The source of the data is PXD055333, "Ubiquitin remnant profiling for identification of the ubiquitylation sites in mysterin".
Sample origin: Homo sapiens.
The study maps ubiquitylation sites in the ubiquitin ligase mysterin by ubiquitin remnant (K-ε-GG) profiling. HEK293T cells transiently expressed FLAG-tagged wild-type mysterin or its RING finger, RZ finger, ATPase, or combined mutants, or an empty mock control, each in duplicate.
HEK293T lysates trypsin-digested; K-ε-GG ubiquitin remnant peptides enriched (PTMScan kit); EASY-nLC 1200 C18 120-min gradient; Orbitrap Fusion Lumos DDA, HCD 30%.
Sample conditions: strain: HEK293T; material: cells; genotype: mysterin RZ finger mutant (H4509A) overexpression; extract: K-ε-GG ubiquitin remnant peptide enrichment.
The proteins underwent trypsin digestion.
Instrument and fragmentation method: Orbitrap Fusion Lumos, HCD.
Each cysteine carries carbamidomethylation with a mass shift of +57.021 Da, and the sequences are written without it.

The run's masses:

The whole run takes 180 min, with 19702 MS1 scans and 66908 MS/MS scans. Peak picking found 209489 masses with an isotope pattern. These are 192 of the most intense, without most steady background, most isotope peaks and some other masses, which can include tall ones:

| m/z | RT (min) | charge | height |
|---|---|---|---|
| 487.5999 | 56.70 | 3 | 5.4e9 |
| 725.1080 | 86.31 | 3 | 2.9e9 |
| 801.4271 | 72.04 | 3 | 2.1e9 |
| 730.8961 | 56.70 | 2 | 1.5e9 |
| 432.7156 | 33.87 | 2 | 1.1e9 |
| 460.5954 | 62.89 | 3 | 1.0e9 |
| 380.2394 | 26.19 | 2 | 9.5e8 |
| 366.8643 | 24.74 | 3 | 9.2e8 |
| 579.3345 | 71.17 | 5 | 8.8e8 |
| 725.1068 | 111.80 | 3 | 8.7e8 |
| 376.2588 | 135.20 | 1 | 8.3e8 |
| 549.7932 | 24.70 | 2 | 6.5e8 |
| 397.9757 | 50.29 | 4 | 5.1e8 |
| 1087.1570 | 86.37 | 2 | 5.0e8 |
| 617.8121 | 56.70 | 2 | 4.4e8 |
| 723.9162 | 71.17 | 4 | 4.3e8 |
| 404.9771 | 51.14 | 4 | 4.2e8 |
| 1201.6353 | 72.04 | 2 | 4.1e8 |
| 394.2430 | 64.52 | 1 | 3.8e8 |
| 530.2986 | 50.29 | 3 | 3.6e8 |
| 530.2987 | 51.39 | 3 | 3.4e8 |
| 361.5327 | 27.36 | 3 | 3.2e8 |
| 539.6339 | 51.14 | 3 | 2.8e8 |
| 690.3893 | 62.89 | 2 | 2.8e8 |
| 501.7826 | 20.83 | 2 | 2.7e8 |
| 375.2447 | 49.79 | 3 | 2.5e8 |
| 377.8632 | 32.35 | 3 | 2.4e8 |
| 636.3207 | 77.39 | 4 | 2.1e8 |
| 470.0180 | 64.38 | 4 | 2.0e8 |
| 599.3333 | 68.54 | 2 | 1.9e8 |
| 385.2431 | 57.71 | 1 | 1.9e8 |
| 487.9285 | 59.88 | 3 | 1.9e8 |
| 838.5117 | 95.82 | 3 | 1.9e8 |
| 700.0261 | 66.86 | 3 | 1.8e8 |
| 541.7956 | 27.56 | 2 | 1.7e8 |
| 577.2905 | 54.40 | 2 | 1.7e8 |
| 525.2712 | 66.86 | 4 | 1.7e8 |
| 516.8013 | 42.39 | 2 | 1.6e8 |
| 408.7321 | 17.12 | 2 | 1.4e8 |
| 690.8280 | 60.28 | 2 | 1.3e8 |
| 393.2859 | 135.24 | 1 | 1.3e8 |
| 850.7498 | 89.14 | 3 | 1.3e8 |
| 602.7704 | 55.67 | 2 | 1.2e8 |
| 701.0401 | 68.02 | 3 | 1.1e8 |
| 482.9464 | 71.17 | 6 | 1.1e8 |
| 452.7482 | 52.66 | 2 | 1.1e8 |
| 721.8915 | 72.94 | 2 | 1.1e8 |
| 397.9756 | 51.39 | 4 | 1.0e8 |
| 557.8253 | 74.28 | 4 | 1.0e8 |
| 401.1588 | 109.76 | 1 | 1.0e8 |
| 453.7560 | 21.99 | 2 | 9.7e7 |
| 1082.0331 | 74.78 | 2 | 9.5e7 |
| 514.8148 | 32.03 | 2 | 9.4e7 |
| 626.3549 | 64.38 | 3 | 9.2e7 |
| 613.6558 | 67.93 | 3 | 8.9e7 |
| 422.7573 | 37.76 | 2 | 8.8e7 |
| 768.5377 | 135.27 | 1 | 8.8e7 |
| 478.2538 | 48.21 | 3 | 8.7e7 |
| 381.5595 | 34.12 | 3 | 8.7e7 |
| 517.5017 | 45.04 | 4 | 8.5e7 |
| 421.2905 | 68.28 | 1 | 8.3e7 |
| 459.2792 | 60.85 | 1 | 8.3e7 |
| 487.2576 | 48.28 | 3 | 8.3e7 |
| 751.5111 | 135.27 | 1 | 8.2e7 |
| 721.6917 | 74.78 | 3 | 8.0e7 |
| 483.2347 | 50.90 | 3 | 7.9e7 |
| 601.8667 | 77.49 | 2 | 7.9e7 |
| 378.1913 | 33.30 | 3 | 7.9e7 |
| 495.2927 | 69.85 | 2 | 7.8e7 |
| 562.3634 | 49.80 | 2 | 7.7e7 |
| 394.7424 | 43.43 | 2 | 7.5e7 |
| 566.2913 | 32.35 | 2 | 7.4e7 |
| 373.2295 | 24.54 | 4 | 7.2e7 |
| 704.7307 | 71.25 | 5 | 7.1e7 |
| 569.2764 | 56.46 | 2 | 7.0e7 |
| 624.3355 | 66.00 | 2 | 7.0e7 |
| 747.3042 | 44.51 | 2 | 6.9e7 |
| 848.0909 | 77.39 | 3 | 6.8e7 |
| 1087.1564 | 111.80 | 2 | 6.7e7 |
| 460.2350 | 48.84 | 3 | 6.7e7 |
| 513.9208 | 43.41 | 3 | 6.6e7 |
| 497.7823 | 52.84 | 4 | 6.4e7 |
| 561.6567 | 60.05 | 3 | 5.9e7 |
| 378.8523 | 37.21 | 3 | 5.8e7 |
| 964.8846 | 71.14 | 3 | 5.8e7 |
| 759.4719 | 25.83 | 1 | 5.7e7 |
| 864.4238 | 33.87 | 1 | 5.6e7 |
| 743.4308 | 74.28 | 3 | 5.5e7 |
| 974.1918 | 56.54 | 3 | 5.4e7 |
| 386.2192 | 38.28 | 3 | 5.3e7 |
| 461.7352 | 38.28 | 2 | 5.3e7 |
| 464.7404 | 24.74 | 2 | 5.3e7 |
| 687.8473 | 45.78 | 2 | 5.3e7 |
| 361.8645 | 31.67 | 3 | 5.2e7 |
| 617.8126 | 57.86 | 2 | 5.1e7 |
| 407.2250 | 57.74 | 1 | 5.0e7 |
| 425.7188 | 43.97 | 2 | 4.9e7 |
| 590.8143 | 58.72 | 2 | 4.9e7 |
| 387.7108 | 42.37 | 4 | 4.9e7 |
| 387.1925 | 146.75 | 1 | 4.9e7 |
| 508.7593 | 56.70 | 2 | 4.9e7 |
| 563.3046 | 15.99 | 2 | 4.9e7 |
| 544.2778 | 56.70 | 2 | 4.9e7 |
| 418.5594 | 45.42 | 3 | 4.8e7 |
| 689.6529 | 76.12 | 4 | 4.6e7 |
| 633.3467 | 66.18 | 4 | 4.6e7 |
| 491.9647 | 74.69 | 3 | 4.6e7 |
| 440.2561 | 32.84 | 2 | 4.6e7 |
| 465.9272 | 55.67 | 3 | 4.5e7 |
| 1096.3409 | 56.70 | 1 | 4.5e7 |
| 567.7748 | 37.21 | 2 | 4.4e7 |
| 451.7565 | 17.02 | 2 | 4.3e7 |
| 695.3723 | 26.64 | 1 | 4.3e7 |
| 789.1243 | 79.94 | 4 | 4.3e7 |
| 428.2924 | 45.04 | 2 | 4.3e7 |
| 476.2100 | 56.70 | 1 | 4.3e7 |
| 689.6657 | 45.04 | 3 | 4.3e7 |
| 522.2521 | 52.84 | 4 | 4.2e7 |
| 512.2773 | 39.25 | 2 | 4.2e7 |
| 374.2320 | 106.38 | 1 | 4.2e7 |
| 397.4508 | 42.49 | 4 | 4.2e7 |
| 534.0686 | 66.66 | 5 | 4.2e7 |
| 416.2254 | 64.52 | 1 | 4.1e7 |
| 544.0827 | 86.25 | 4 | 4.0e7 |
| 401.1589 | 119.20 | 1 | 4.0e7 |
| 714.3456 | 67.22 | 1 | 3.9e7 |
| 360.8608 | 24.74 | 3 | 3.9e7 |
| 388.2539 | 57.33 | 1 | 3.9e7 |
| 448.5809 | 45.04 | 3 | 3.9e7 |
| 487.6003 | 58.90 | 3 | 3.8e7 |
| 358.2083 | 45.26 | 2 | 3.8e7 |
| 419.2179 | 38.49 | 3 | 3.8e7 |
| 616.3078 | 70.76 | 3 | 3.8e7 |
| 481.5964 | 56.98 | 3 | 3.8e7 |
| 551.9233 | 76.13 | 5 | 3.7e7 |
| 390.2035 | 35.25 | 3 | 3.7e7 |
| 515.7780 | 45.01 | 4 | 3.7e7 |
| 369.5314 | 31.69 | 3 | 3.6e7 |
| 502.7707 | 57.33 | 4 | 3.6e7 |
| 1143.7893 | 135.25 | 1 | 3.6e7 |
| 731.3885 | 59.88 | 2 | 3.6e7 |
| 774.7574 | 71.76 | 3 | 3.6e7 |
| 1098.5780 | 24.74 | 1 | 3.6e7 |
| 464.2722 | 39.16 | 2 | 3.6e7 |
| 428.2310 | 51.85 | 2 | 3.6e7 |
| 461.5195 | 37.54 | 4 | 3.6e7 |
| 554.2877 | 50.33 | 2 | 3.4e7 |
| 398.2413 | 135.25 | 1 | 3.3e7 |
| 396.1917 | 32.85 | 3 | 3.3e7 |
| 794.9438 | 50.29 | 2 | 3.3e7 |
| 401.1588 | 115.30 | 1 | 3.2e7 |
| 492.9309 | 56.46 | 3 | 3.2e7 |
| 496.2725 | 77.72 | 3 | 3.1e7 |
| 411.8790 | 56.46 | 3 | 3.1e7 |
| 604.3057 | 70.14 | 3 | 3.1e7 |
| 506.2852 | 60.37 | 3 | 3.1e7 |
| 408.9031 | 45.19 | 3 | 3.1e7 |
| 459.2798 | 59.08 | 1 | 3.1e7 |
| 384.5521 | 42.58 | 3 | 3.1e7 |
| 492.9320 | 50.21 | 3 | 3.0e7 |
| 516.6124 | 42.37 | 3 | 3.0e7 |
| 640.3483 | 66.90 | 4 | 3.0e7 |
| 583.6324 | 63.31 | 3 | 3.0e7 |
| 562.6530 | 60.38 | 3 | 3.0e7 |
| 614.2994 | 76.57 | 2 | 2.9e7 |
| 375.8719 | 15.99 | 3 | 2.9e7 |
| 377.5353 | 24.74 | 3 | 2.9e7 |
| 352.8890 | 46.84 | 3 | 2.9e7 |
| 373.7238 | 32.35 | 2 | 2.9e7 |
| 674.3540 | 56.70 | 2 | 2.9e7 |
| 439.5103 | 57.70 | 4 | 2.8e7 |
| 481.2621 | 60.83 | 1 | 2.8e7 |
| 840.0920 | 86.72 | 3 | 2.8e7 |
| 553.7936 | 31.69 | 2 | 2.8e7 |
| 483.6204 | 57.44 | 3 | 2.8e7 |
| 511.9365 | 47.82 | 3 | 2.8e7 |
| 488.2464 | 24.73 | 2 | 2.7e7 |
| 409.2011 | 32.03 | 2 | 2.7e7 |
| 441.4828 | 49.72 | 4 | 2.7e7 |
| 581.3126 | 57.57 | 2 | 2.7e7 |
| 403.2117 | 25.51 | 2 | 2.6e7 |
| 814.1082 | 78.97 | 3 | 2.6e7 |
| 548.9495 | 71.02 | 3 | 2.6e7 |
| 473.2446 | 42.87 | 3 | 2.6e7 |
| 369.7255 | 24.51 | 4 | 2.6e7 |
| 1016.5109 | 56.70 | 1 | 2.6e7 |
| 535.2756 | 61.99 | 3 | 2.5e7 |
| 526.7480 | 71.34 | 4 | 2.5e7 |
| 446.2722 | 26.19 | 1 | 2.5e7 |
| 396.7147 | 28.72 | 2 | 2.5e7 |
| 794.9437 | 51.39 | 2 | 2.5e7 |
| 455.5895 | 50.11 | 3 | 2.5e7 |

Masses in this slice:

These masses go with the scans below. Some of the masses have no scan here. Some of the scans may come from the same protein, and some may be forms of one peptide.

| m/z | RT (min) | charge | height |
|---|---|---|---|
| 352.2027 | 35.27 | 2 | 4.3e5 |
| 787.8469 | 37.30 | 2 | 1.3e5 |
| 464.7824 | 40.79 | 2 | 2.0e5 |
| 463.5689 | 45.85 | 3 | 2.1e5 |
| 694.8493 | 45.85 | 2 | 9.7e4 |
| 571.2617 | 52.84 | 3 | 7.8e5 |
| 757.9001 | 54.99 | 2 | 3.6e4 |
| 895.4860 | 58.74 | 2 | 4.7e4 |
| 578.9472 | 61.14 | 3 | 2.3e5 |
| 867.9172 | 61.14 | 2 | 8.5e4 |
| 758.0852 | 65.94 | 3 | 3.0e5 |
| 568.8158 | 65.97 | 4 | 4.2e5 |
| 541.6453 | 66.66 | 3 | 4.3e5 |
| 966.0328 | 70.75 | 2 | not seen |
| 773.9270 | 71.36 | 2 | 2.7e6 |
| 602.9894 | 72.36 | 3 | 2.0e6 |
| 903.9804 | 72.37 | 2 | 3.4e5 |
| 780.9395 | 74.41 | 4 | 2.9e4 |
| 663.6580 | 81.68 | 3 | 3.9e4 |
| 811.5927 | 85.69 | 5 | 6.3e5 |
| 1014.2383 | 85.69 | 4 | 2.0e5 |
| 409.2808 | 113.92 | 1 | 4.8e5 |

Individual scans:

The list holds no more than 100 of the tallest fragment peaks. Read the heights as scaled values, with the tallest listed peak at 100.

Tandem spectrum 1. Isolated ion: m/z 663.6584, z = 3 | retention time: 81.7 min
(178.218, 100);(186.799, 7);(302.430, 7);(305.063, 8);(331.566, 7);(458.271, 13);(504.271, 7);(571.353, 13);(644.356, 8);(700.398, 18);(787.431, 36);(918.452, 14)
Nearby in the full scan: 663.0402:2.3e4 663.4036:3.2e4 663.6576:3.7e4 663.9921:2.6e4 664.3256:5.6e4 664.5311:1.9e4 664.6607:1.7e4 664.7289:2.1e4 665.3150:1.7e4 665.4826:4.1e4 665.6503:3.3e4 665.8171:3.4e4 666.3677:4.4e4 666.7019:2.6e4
Leading candidate: TCK[GG]FVSSFMSELSPVR (prob. 0.90)
Assignments: 458.271 = y4, 571.353 = y5, 700.398 = y6, 787.431 = y7

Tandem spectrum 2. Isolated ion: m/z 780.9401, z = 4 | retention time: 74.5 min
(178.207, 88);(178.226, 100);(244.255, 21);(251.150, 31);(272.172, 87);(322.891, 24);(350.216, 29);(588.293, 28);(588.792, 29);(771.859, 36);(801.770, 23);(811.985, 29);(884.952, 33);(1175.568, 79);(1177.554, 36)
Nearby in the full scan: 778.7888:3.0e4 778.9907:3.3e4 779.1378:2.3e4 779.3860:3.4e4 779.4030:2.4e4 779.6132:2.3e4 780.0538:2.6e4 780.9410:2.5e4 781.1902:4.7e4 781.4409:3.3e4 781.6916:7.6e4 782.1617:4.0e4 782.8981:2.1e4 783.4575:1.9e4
Leading candidate: IHVILAQK[GG]LQHINPLLPACLNKEESK (prob. 0.60)
Assignments: 251.150 = b2, 350.216 = b3, 588.293 = y10^2, 588.792 = y10^2 iso1, 811.985 = b13^2, 1175.568 = y10

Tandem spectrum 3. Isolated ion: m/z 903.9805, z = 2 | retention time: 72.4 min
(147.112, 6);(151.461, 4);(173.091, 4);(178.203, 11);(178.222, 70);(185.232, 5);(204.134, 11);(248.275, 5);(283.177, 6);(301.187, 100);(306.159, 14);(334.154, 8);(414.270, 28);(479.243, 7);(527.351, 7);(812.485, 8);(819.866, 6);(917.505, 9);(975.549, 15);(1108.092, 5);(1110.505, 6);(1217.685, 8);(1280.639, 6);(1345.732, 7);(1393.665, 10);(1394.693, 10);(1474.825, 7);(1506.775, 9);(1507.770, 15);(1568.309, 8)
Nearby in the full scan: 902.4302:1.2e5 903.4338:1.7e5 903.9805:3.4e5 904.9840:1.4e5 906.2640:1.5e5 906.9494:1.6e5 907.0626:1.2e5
Leading candidate: WFQQK[GG]YDGIILPGK (prob. 0.99)
Assignments: 147.112 = y1, 204.134 = y2, 283.177 = y3-18, 301.187 = y3, 306.159 = a2, 334.154 = b2, 414.270 = y4, 527.351 = y5, 812.485 = y8, 975.549 = y9, 1110.505 = b7, 1217.685 = y10, 1345.732 = y11, 1393.665 = b10, 1506.775 = b11, 1507.770 = b11 iso1

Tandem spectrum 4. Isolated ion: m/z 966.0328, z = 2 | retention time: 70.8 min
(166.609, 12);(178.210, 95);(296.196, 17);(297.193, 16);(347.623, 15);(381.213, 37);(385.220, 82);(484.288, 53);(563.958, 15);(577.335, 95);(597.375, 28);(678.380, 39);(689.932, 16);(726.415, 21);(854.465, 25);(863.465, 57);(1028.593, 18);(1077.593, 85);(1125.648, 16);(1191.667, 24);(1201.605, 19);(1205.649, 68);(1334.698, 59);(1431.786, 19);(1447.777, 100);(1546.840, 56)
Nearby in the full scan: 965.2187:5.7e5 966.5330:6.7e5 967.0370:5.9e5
Leading candidate: AAK[GG]VLEQLTGQTPVFSK (prob. 0.99)
Assignments: 381.213 = y3, 385.220 = b3, 484.288 = b4, 577.335 = y5, 597.375 = b5, 678.380 = y6, 726.415 = b6, 854.465 = b7, 863.465 = y8, 1077.593 = y10, 1205.649 = y11, 1334.698 = y12, 1447.777 = y13, 1546.840 = y14

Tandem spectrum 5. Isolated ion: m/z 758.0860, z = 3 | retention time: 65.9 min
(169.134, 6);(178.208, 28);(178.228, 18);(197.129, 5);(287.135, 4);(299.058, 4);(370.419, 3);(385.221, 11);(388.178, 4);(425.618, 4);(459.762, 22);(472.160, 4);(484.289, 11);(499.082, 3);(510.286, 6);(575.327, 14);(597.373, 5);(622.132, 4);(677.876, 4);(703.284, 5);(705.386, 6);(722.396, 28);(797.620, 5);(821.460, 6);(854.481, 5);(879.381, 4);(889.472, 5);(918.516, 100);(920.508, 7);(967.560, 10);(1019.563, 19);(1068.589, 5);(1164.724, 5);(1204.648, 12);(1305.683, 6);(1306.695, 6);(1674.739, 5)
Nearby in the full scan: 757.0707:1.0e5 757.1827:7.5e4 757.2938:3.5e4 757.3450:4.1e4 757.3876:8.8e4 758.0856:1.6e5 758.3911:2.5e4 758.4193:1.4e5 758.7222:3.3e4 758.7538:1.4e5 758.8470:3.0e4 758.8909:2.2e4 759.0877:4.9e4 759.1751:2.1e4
Compared with scan 4, the neutral mass is about 341.19 Da heavier. Recurring here: that scan's b3, b4, b5 and b7. Shifted by that mass: that scan's y3 to 722.396 (y5 here), y5 to 918.516 (y7 here), y6 to 1019.563 (y8 here), y8 to 1204.648 (y10 here).
Leading candidate: AAK[GG]VLEQLTGQTPVFSK[GG]AR (prob. 0.90)
Assignments: 169.134 = int. PV-28, 197.129 = int. PV, 287.135 = int. TGQ, 385.221 = b3, 459.762 = y7^2, 484.289 = b4, 510.286 = y8^2, 575.327 = y4, 597.373 = b5, 677.876 = b12^2, 722.396 = y5, 821.460 = y6, 854.481 = b7, 918.516 = y7, 967.560 = b8, 1019.563 = y8, 1204.648 = y10, 1305.683 = y11, 1306.695 = y11 iso1

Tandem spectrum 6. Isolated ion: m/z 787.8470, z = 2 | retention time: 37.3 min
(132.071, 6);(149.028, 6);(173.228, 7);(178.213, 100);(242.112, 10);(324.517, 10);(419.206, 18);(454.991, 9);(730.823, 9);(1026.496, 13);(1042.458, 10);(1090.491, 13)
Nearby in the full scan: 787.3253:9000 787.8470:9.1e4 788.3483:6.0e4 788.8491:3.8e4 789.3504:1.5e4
Leading candidate: [Acetyl]-AQDQGEK[GG]ENPM[Oxidation]R (prob. 0.90)
Assignments: 242.112 = b2, 419.206 = y3, 1026.496 = y8-64, 1042.458 = b8, 1090.491 = y8

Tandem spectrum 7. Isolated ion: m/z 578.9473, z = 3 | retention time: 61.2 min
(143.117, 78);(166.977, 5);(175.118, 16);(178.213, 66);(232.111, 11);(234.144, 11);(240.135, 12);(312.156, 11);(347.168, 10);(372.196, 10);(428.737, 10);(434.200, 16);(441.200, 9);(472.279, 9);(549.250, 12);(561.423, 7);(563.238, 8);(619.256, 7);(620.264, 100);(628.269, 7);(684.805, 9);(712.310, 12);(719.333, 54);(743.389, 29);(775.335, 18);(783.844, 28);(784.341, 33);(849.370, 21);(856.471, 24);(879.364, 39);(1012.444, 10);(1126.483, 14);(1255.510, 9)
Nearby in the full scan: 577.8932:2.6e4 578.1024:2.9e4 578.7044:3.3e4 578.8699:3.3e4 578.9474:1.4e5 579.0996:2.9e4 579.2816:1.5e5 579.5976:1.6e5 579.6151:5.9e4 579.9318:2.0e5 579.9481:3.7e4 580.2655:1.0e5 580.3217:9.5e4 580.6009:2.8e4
Leading candidate: K[GG]LCLNICVGESGDR (prob. 0.99)
Assignments: 175.118 = y1, 347.168 = y3, 372.196 = b5^2, 428.737 = b6^2, 434.200 = y4, 563.238 = y5, 620.264 = y6, 719.333 = y7, 743.389 = b5, 856.471 = b6, 879.364 = y8

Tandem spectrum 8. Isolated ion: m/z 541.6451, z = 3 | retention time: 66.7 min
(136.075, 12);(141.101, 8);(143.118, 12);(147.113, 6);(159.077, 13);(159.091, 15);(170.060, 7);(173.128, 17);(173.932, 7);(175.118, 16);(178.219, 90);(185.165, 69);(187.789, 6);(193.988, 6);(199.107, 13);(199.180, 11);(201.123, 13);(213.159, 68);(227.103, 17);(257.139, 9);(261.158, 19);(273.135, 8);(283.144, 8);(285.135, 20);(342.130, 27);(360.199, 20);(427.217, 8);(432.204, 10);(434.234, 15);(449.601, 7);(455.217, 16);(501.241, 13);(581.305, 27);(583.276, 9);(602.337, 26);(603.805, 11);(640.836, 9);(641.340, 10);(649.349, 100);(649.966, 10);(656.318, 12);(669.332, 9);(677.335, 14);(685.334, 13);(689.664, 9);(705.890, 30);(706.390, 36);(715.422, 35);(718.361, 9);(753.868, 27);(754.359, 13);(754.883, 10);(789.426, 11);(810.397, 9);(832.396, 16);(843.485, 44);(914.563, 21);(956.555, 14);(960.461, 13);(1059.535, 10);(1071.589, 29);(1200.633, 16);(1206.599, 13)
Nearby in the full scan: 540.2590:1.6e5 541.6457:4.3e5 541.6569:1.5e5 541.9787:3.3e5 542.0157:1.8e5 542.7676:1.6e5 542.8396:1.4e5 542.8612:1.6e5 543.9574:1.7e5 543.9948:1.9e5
Leading candidate: IVLPEDLQLK[GG]NAR (prob. 0.99)
Assignments: 175.118 = y1, 185.165 = a2, 213.159 = b2, 342.130 = int. PED, 360.199 = y3, 455.217 = int. LPED, 583.276 = int. PEDLQ, 602.337 = y4, 640.836 = y10-17^2, 641.340 = y10-17^2 iso1, 649.349 = y10^2, 705.890 = y11^2, 706.390 = y11^2 iso1, 715.422 = y5, 843.485 = y6, 956.555 = y7, 1071.589 = y8, 1200.633 = y9
Looks chimeric with: VTSEELHYFVQNHFTSAR, 4+, precursor 542.02. Ions: 201.123 = b2, 434.234 = y4, 581.305 = y5, 718.361 = y6, 960.461 = y8, 1059.535 = y9, 1206.599 = y10

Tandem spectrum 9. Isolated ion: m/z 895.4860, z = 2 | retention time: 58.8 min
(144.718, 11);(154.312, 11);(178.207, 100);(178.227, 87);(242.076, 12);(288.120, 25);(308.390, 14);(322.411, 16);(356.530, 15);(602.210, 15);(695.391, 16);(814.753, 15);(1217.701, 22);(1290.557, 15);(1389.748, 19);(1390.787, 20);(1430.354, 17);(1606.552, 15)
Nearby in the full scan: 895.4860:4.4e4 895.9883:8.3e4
Leading candidate: TGEITASSNK[GG]SLNLLK (prob. 0.40) or TGEITASSNKSLNLLK[GG] (prob. 0.20)
Too few site-determining ions to place the modification firmly.
Assignments, taking the likeliest candidate: 288.120 = b3, 695.391 = y12^2, 1217.701 = y10, 1389.748 = y12

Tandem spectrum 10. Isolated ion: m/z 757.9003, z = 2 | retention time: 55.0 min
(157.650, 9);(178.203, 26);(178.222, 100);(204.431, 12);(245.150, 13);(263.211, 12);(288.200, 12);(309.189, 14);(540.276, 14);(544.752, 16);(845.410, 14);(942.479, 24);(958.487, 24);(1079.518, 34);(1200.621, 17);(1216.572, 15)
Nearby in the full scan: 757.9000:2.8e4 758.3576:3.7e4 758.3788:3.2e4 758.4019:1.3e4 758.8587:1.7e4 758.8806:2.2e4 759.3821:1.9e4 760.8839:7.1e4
Leading candidate: NSLK[GG]IDNLDVNR (prob. 0.90)
Assignments: 540.276 = b4-17, 845.410 = y7, 958.487 = y8, 1200.621 = y9

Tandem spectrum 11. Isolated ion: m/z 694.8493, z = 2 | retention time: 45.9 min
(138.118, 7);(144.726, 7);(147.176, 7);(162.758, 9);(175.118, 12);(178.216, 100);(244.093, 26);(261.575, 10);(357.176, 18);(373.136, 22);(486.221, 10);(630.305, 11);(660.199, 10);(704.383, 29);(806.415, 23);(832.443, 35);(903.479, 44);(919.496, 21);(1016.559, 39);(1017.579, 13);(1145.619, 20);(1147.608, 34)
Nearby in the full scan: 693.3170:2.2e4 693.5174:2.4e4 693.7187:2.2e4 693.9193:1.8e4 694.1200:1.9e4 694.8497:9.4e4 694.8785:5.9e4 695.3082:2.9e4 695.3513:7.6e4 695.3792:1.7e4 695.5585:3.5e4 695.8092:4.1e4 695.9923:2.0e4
Leading candidate: NEELAQTWK[GG]R (prob. 0.99)
Assignments: 175.118 = y1, 244.093 = b2, 373.136 = b3, 486.221 = b4, 704.383 = y4, 832.443 = y5, 903.479 = y6, 1016.559 = y7

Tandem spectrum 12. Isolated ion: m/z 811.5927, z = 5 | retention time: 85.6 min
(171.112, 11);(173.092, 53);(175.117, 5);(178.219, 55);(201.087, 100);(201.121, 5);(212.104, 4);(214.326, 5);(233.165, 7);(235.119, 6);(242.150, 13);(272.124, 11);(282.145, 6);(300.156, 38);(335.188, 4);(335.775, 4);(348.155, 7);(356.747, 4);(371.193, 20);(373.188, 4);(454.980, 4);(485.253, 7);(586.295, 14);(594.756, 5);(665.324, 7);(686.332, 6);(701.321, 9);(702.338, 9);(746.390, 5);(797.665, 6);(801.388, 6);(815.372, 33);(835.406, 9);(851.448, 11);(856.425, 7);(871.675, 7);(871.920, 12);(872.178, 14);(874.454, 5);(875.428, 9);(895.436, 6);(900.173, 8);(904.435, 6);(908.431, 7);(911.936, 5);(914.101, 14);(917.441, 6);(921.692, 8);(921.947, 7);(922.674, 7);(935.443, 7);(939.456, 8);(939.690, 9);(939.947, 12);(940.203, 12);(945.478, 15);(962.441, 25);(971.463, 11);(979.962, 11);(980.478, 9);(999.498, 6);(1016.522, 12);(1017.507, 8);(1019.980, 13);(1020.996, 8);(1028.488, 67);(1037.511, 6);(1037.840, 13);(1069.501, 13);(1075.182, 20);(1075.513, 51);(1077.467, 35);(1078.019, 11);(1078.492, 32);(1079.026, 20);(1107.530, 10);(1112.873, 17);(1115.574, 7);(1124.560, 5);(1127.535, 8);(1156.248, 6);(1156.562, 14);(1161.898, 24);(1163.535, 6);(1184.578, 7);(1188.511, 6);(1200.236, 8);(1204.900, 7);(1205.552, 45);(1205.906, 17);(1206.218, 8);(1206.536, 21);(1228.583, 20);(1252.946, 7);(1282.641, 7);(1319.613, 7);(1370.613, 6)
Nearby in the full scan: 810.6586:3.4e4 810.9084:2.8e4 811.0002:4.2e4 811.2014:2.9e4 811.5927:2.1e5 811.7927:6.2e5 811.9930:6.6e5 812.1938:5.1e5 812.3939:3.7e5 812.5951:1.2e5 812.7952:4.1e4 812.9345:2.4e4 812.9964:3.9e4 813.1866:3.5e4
Leading candidate: AEVAAEFLNDRVPNCNVVPHFNK[GG]IQDFNDTFYR (prob. 0.99)
Assignments: 171.112 = int. VA, 173.092 = a2, 175.117 = y1, 201.087 = b2, 212.104 = int. PN, 235.119 = int. PH, 242.150 = int. IQ, 272.124 = int. AAE, 282.145 = b3-18, 300.156 = b3, 348.155 = int. AEF, 371.193 = b4, 485.253 = y3, 586.295 = y4, 594.756 = y9-17^2, 701.321 = y5, 815.372 = y6, 851.448 = int. PHFNK[GG]I, 945.478 = b9, 962.441 = y7, 971.463 = y14-17^2, 979.962 = y14^2, 1019.980 = y15-17^2, 1028.488 = y15^2, 1069.501 = y16-17^2, 1075.182 = y25^3, 1075.513 = y25^3 iso1, 1077.467 = y8, 1078.019 = y16^2, 1112.873 = y26^3, 1127.535 = y17^2, 1161.898 = y27^3, 1184.578 = y18^2, 1188.511 = y9-17, 1204.900 = y28^3, 1228.583 = y29^3

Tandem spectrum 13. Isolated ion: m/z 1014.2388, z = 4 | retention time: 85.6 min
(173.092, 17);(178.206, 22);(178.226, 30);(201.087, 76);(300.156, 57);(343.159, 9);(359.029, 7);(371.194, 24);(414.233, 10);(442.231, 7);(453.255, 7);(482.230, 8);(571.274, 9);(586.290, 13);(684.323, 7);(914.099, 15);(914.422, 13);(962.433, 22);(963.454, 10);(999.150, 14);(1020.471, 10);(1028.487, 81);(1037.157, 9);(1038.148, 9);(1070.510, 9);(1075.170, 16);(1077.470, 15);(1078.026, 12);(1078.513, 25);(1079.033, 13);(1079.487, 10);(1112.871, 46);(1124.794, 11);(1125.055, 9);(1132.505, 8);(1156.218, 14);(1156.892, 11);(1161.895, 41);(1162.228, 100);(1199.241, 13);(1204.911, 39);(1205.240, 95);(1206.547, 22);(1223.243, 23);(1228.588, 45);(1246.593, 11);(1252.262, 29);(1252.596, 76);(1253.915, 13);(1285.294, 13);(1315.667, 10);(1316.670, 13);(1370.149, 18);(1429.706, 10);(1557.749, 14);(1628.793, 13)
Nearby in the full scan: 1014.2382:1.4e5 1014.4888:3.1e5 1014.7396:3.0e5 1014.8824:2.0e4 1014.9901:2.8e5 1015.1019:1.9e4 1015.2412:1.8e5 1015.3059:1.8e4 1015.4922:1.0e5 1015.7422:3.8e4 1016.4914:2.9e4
Same neutral mass as scan 12, in a different charge state and at about the same time. The peaks in common include that scan's y8, y15^2, y16^2, y25^3, y26^3, y27^3, y28^3 and y29^3.
Leading candidate: AEVAAEFLNDRVPNCNVVPHFNK[GG]IQDFNDTFYR (prob. 0.90)
Assignments: 173.092 = a2, 201.087 = b2, 300.156 = b3, 343.159 = int. LND, 371.194 = b4, 414.233 = a5, 442.231 = b5, 571.274 = b6, 586.290 = y4, 962.433 = y7, 1028.487 = y15^2, 1037.157 = y24^3, 1075.170 = y25^3, 1077.470 = y8, 1078.026 = y16^2, 1112.871 = y26^3, 1156.892 = b29^3, 1161.895 = y27^3, 1162.228 = y27^3 iso1, 1204.911 = y28^3, 1205.240 = y28^3 iso1, 1228.588 = y29^3, 1252.262 = y30^3, 1252.596 = y30^3 iso1, 1285.294 = y31^3, 1315.667 = b12, 1316.670 = b12 iso1, 1370.149 = y21^2

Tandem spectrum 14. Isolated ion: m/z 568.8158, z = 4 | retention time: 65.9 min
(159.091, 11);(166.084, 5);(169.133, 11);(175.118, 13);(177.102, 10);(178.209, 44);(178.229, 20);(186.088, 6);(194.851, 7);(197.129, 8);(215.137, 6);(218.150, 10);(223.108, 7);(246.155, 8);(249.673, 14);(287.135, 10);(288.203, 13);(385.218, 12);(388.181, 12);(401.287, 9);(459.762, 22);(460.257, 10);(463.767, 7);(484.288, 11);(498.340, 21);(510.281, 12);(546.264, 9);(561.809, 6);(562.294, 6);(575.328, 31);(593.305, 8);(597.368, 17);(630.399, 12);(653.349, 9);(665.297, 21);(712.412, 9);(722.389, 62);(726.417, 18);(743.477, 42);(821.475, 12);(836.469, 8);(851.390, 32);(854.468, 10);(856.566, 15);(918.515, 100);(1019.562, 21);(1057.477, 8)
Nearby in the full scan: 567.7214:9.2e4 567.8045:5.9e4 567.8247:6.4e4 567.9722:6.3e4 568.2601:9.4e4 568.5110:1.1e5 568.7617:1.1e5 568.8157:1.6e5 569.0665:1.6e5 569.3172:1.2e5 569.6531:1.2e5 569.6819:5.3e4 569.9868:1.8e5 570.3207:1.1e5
The same neutral mass as scan 5, at another charge and at about the same time. Shared peaks include that scan's b7, y4, y5, y6, y7, y7^2, y8 and y8^2.
Leading candidate: AAK[GG]VLEQLTGQTPVFSK[GG]AR (prob. 0.90)
Assignments: 169.133 = int. PV-28, 175.118 = y1, 186.088 = int. GQ, 197.129 = int. PV, 215.137 = int. LT, 246.155 = y2, 287.135 = int. TGQ, 385.218 = b3, 388.181 = int. TGQT, 459.762 = y7^2, 484.288 = b4, 510.281 = y8^2, 575.328 = y4, 597.368 = b5, 653.349 = y11^2, 722.389 = y5, 726.417 = b6, 821.475 = y6, 836.469 = b7-18, 854.468 = b7, 918.515 = y7, 1019.562 = y8

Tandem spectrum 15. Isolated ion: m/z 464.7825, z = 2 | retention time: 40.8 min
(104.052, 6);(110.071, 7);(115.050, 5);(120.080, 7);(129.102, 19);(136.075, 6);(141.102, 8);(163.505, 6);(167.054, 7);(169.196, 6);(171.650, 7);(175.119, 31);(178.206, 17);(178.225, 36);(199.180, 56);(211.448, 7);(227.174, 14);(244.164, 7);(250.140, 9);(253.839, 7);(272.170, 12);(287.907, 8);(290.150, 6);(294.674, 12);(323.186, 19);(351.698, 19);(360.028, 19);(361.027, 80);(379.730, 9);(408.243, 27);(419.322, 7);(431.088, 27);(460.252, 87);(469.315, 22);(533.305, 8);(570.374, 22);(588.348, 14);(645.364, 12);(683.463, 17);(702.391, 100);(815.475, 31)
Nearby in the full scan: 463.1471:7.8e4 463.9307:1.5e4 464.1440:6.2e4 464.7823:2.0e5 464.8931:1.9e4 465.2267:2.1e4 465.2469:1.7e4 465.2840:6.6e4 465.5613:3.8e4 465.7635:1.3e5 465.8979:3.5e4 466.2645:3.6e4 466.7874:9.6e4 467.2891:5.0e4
Leading candidate: LLK[GG]GIDR (prob. 0.75)
Assignments: 175.119 = y1, 199.180 = a2, 227.174 = b2, 290.150 = y2, 351.698 = y5^2, 408.243 = y6^2, 460.252 = y4, 469.315 = b3, 702.391 = y5, 815.475 = y6

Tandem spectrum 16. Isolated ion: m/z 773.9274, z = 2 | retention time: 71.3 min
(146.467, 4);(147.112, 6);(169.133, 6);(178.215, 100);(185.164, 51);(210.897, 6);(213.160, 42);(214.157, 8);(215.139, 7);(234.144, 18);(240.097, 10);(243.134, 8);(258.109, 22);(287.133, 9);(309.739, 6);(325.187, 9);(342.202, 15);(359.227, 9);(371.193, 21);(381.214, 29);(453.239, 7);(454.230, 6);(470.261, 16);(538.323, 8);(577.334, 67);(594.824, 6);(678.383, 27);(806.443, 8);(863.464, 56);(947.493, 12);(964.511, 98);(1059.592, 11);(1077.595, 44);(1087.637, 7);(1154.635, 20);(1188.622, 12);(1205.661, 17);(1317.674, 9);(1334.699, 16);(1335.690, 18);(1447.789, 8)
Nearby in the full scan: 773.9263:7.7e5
Compared with scan 4, the neutral mass is about 384.21 Da lighter. The peaks in common include that scan's y3, y5, y6, y8, y10, y11, y12 and y13. Moved by the same mass: that scan's b5 to 213.160 (b2 here), b6 to 342.202 (b3 here), b7 to 470.261 (b4 here).
Leading candidate: VLEQLTGQTPVFSK (prob. 0.99)
Assignments: 147.112 = y1, 185.164 = a2, 213.160 = b2, 215.139 = int. LT, 234.144 = y2, 240.097 = int. EQ-18, 243.134 = int. LE, 258.109 = int. EQ, 287.133 = int. TGQ, 342.202 = b3, 371.193 = int. LEQ, 381.214 = y3, 453.239 = b4-17, 470.261 = b4, 577.334 = y5, 678.383 = y6, 806.443 = y7, 863.464 = y8, 947.493 = y9-17, 964.511 = y9, 1059.592 = y10-18, 1077.595 = y10, 1188.622 = y11-17, 1205.661 = y11, 1317.674 = y12-17, 1334.699 = y12, 1447.789 = y13

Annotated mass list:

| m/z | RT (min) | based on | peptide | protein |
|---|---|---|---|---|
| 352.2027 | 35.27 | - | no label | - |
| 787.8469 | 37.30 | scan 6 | [Acetyl]-AQDQGEK[GG]ENPM[Oxidation]R | RPL11 |
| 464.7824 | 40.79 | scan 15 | LLK[GG]GIDR (uncertain) | EIF3K, if the peptide is right |
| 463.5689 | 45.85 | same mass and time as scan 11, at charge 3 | NEELAQTWK[GG]R | NPLOC4 |
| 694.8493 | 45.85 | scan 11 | NEELAQTWK[GG]R | NPLOC4 |
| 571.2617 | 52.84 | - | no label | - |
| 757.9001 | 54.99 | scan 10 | NSLK[GG]IDNLDVNR | PSIP1 |
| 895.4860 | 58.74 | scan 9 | TGEITASSNK[GG]SLNLLK (only a guess) | NPLOC4, if the peptide is right |
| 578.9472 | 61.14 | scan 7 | K[GG]LCLNICVGESGDR | RPL11 |
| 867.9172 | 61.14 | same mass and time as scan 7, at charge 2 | K[GG]LCLNICVGESGDR | RPL11 |
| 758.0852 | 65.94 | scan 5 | AAK[GG]VLEQLTGQTPVFSK[GG]AR | RPL11 |
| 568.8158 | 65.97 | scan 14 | AAK[GG]VLEQLTGQTPVFSK[GG]AR | RPL11 |
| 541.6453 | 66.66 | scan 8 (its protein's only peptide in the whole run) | IVLPEDLQLK[GG]NAR | FANCL (rests on one peptide) |
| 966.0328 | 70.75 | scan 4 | AAK[GG]VLEQLTGQTPVFSK | RPL11 |
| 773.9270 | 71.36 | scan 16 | VLEQLTGQTPVFSK | RPL11 |
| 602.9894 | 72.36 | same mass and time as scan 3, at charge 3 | WFQQK[GG]YDGIILPGK | RPL11 |
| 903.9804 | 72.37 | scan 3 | WFQQK[GG]YDGIILPGK | RPL11 |
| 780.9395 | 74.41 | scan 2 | IHVILAQK[GG]LQHINPLLPACLNKEESK (uncertain) | MCMBP, if the peptide is right |
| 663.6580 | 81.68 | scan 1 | TCK[GG]FVSSFMSELSPVR | MCMBP |
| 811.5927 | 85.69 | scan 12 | AEVAAEFLNDRVPNCNVVPHFNK[GG]IQDFNDTFYR | UBA3 |
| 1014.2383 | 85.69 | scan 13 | AEVAAEFLNDRVPNCNVVPHFNK[GG]IQDFNDTFYR | UBA3 |
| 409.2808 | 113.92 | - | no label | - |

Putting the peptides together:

- Scans 3, 4, 5, 6, 7, 14 and 16: 6 peptides of Large ribosomal subunit protein uL5 (RPL11, P62913). These scans cover residues 2-13, 19-32, 36-54 and 165-178 of its 178 residues.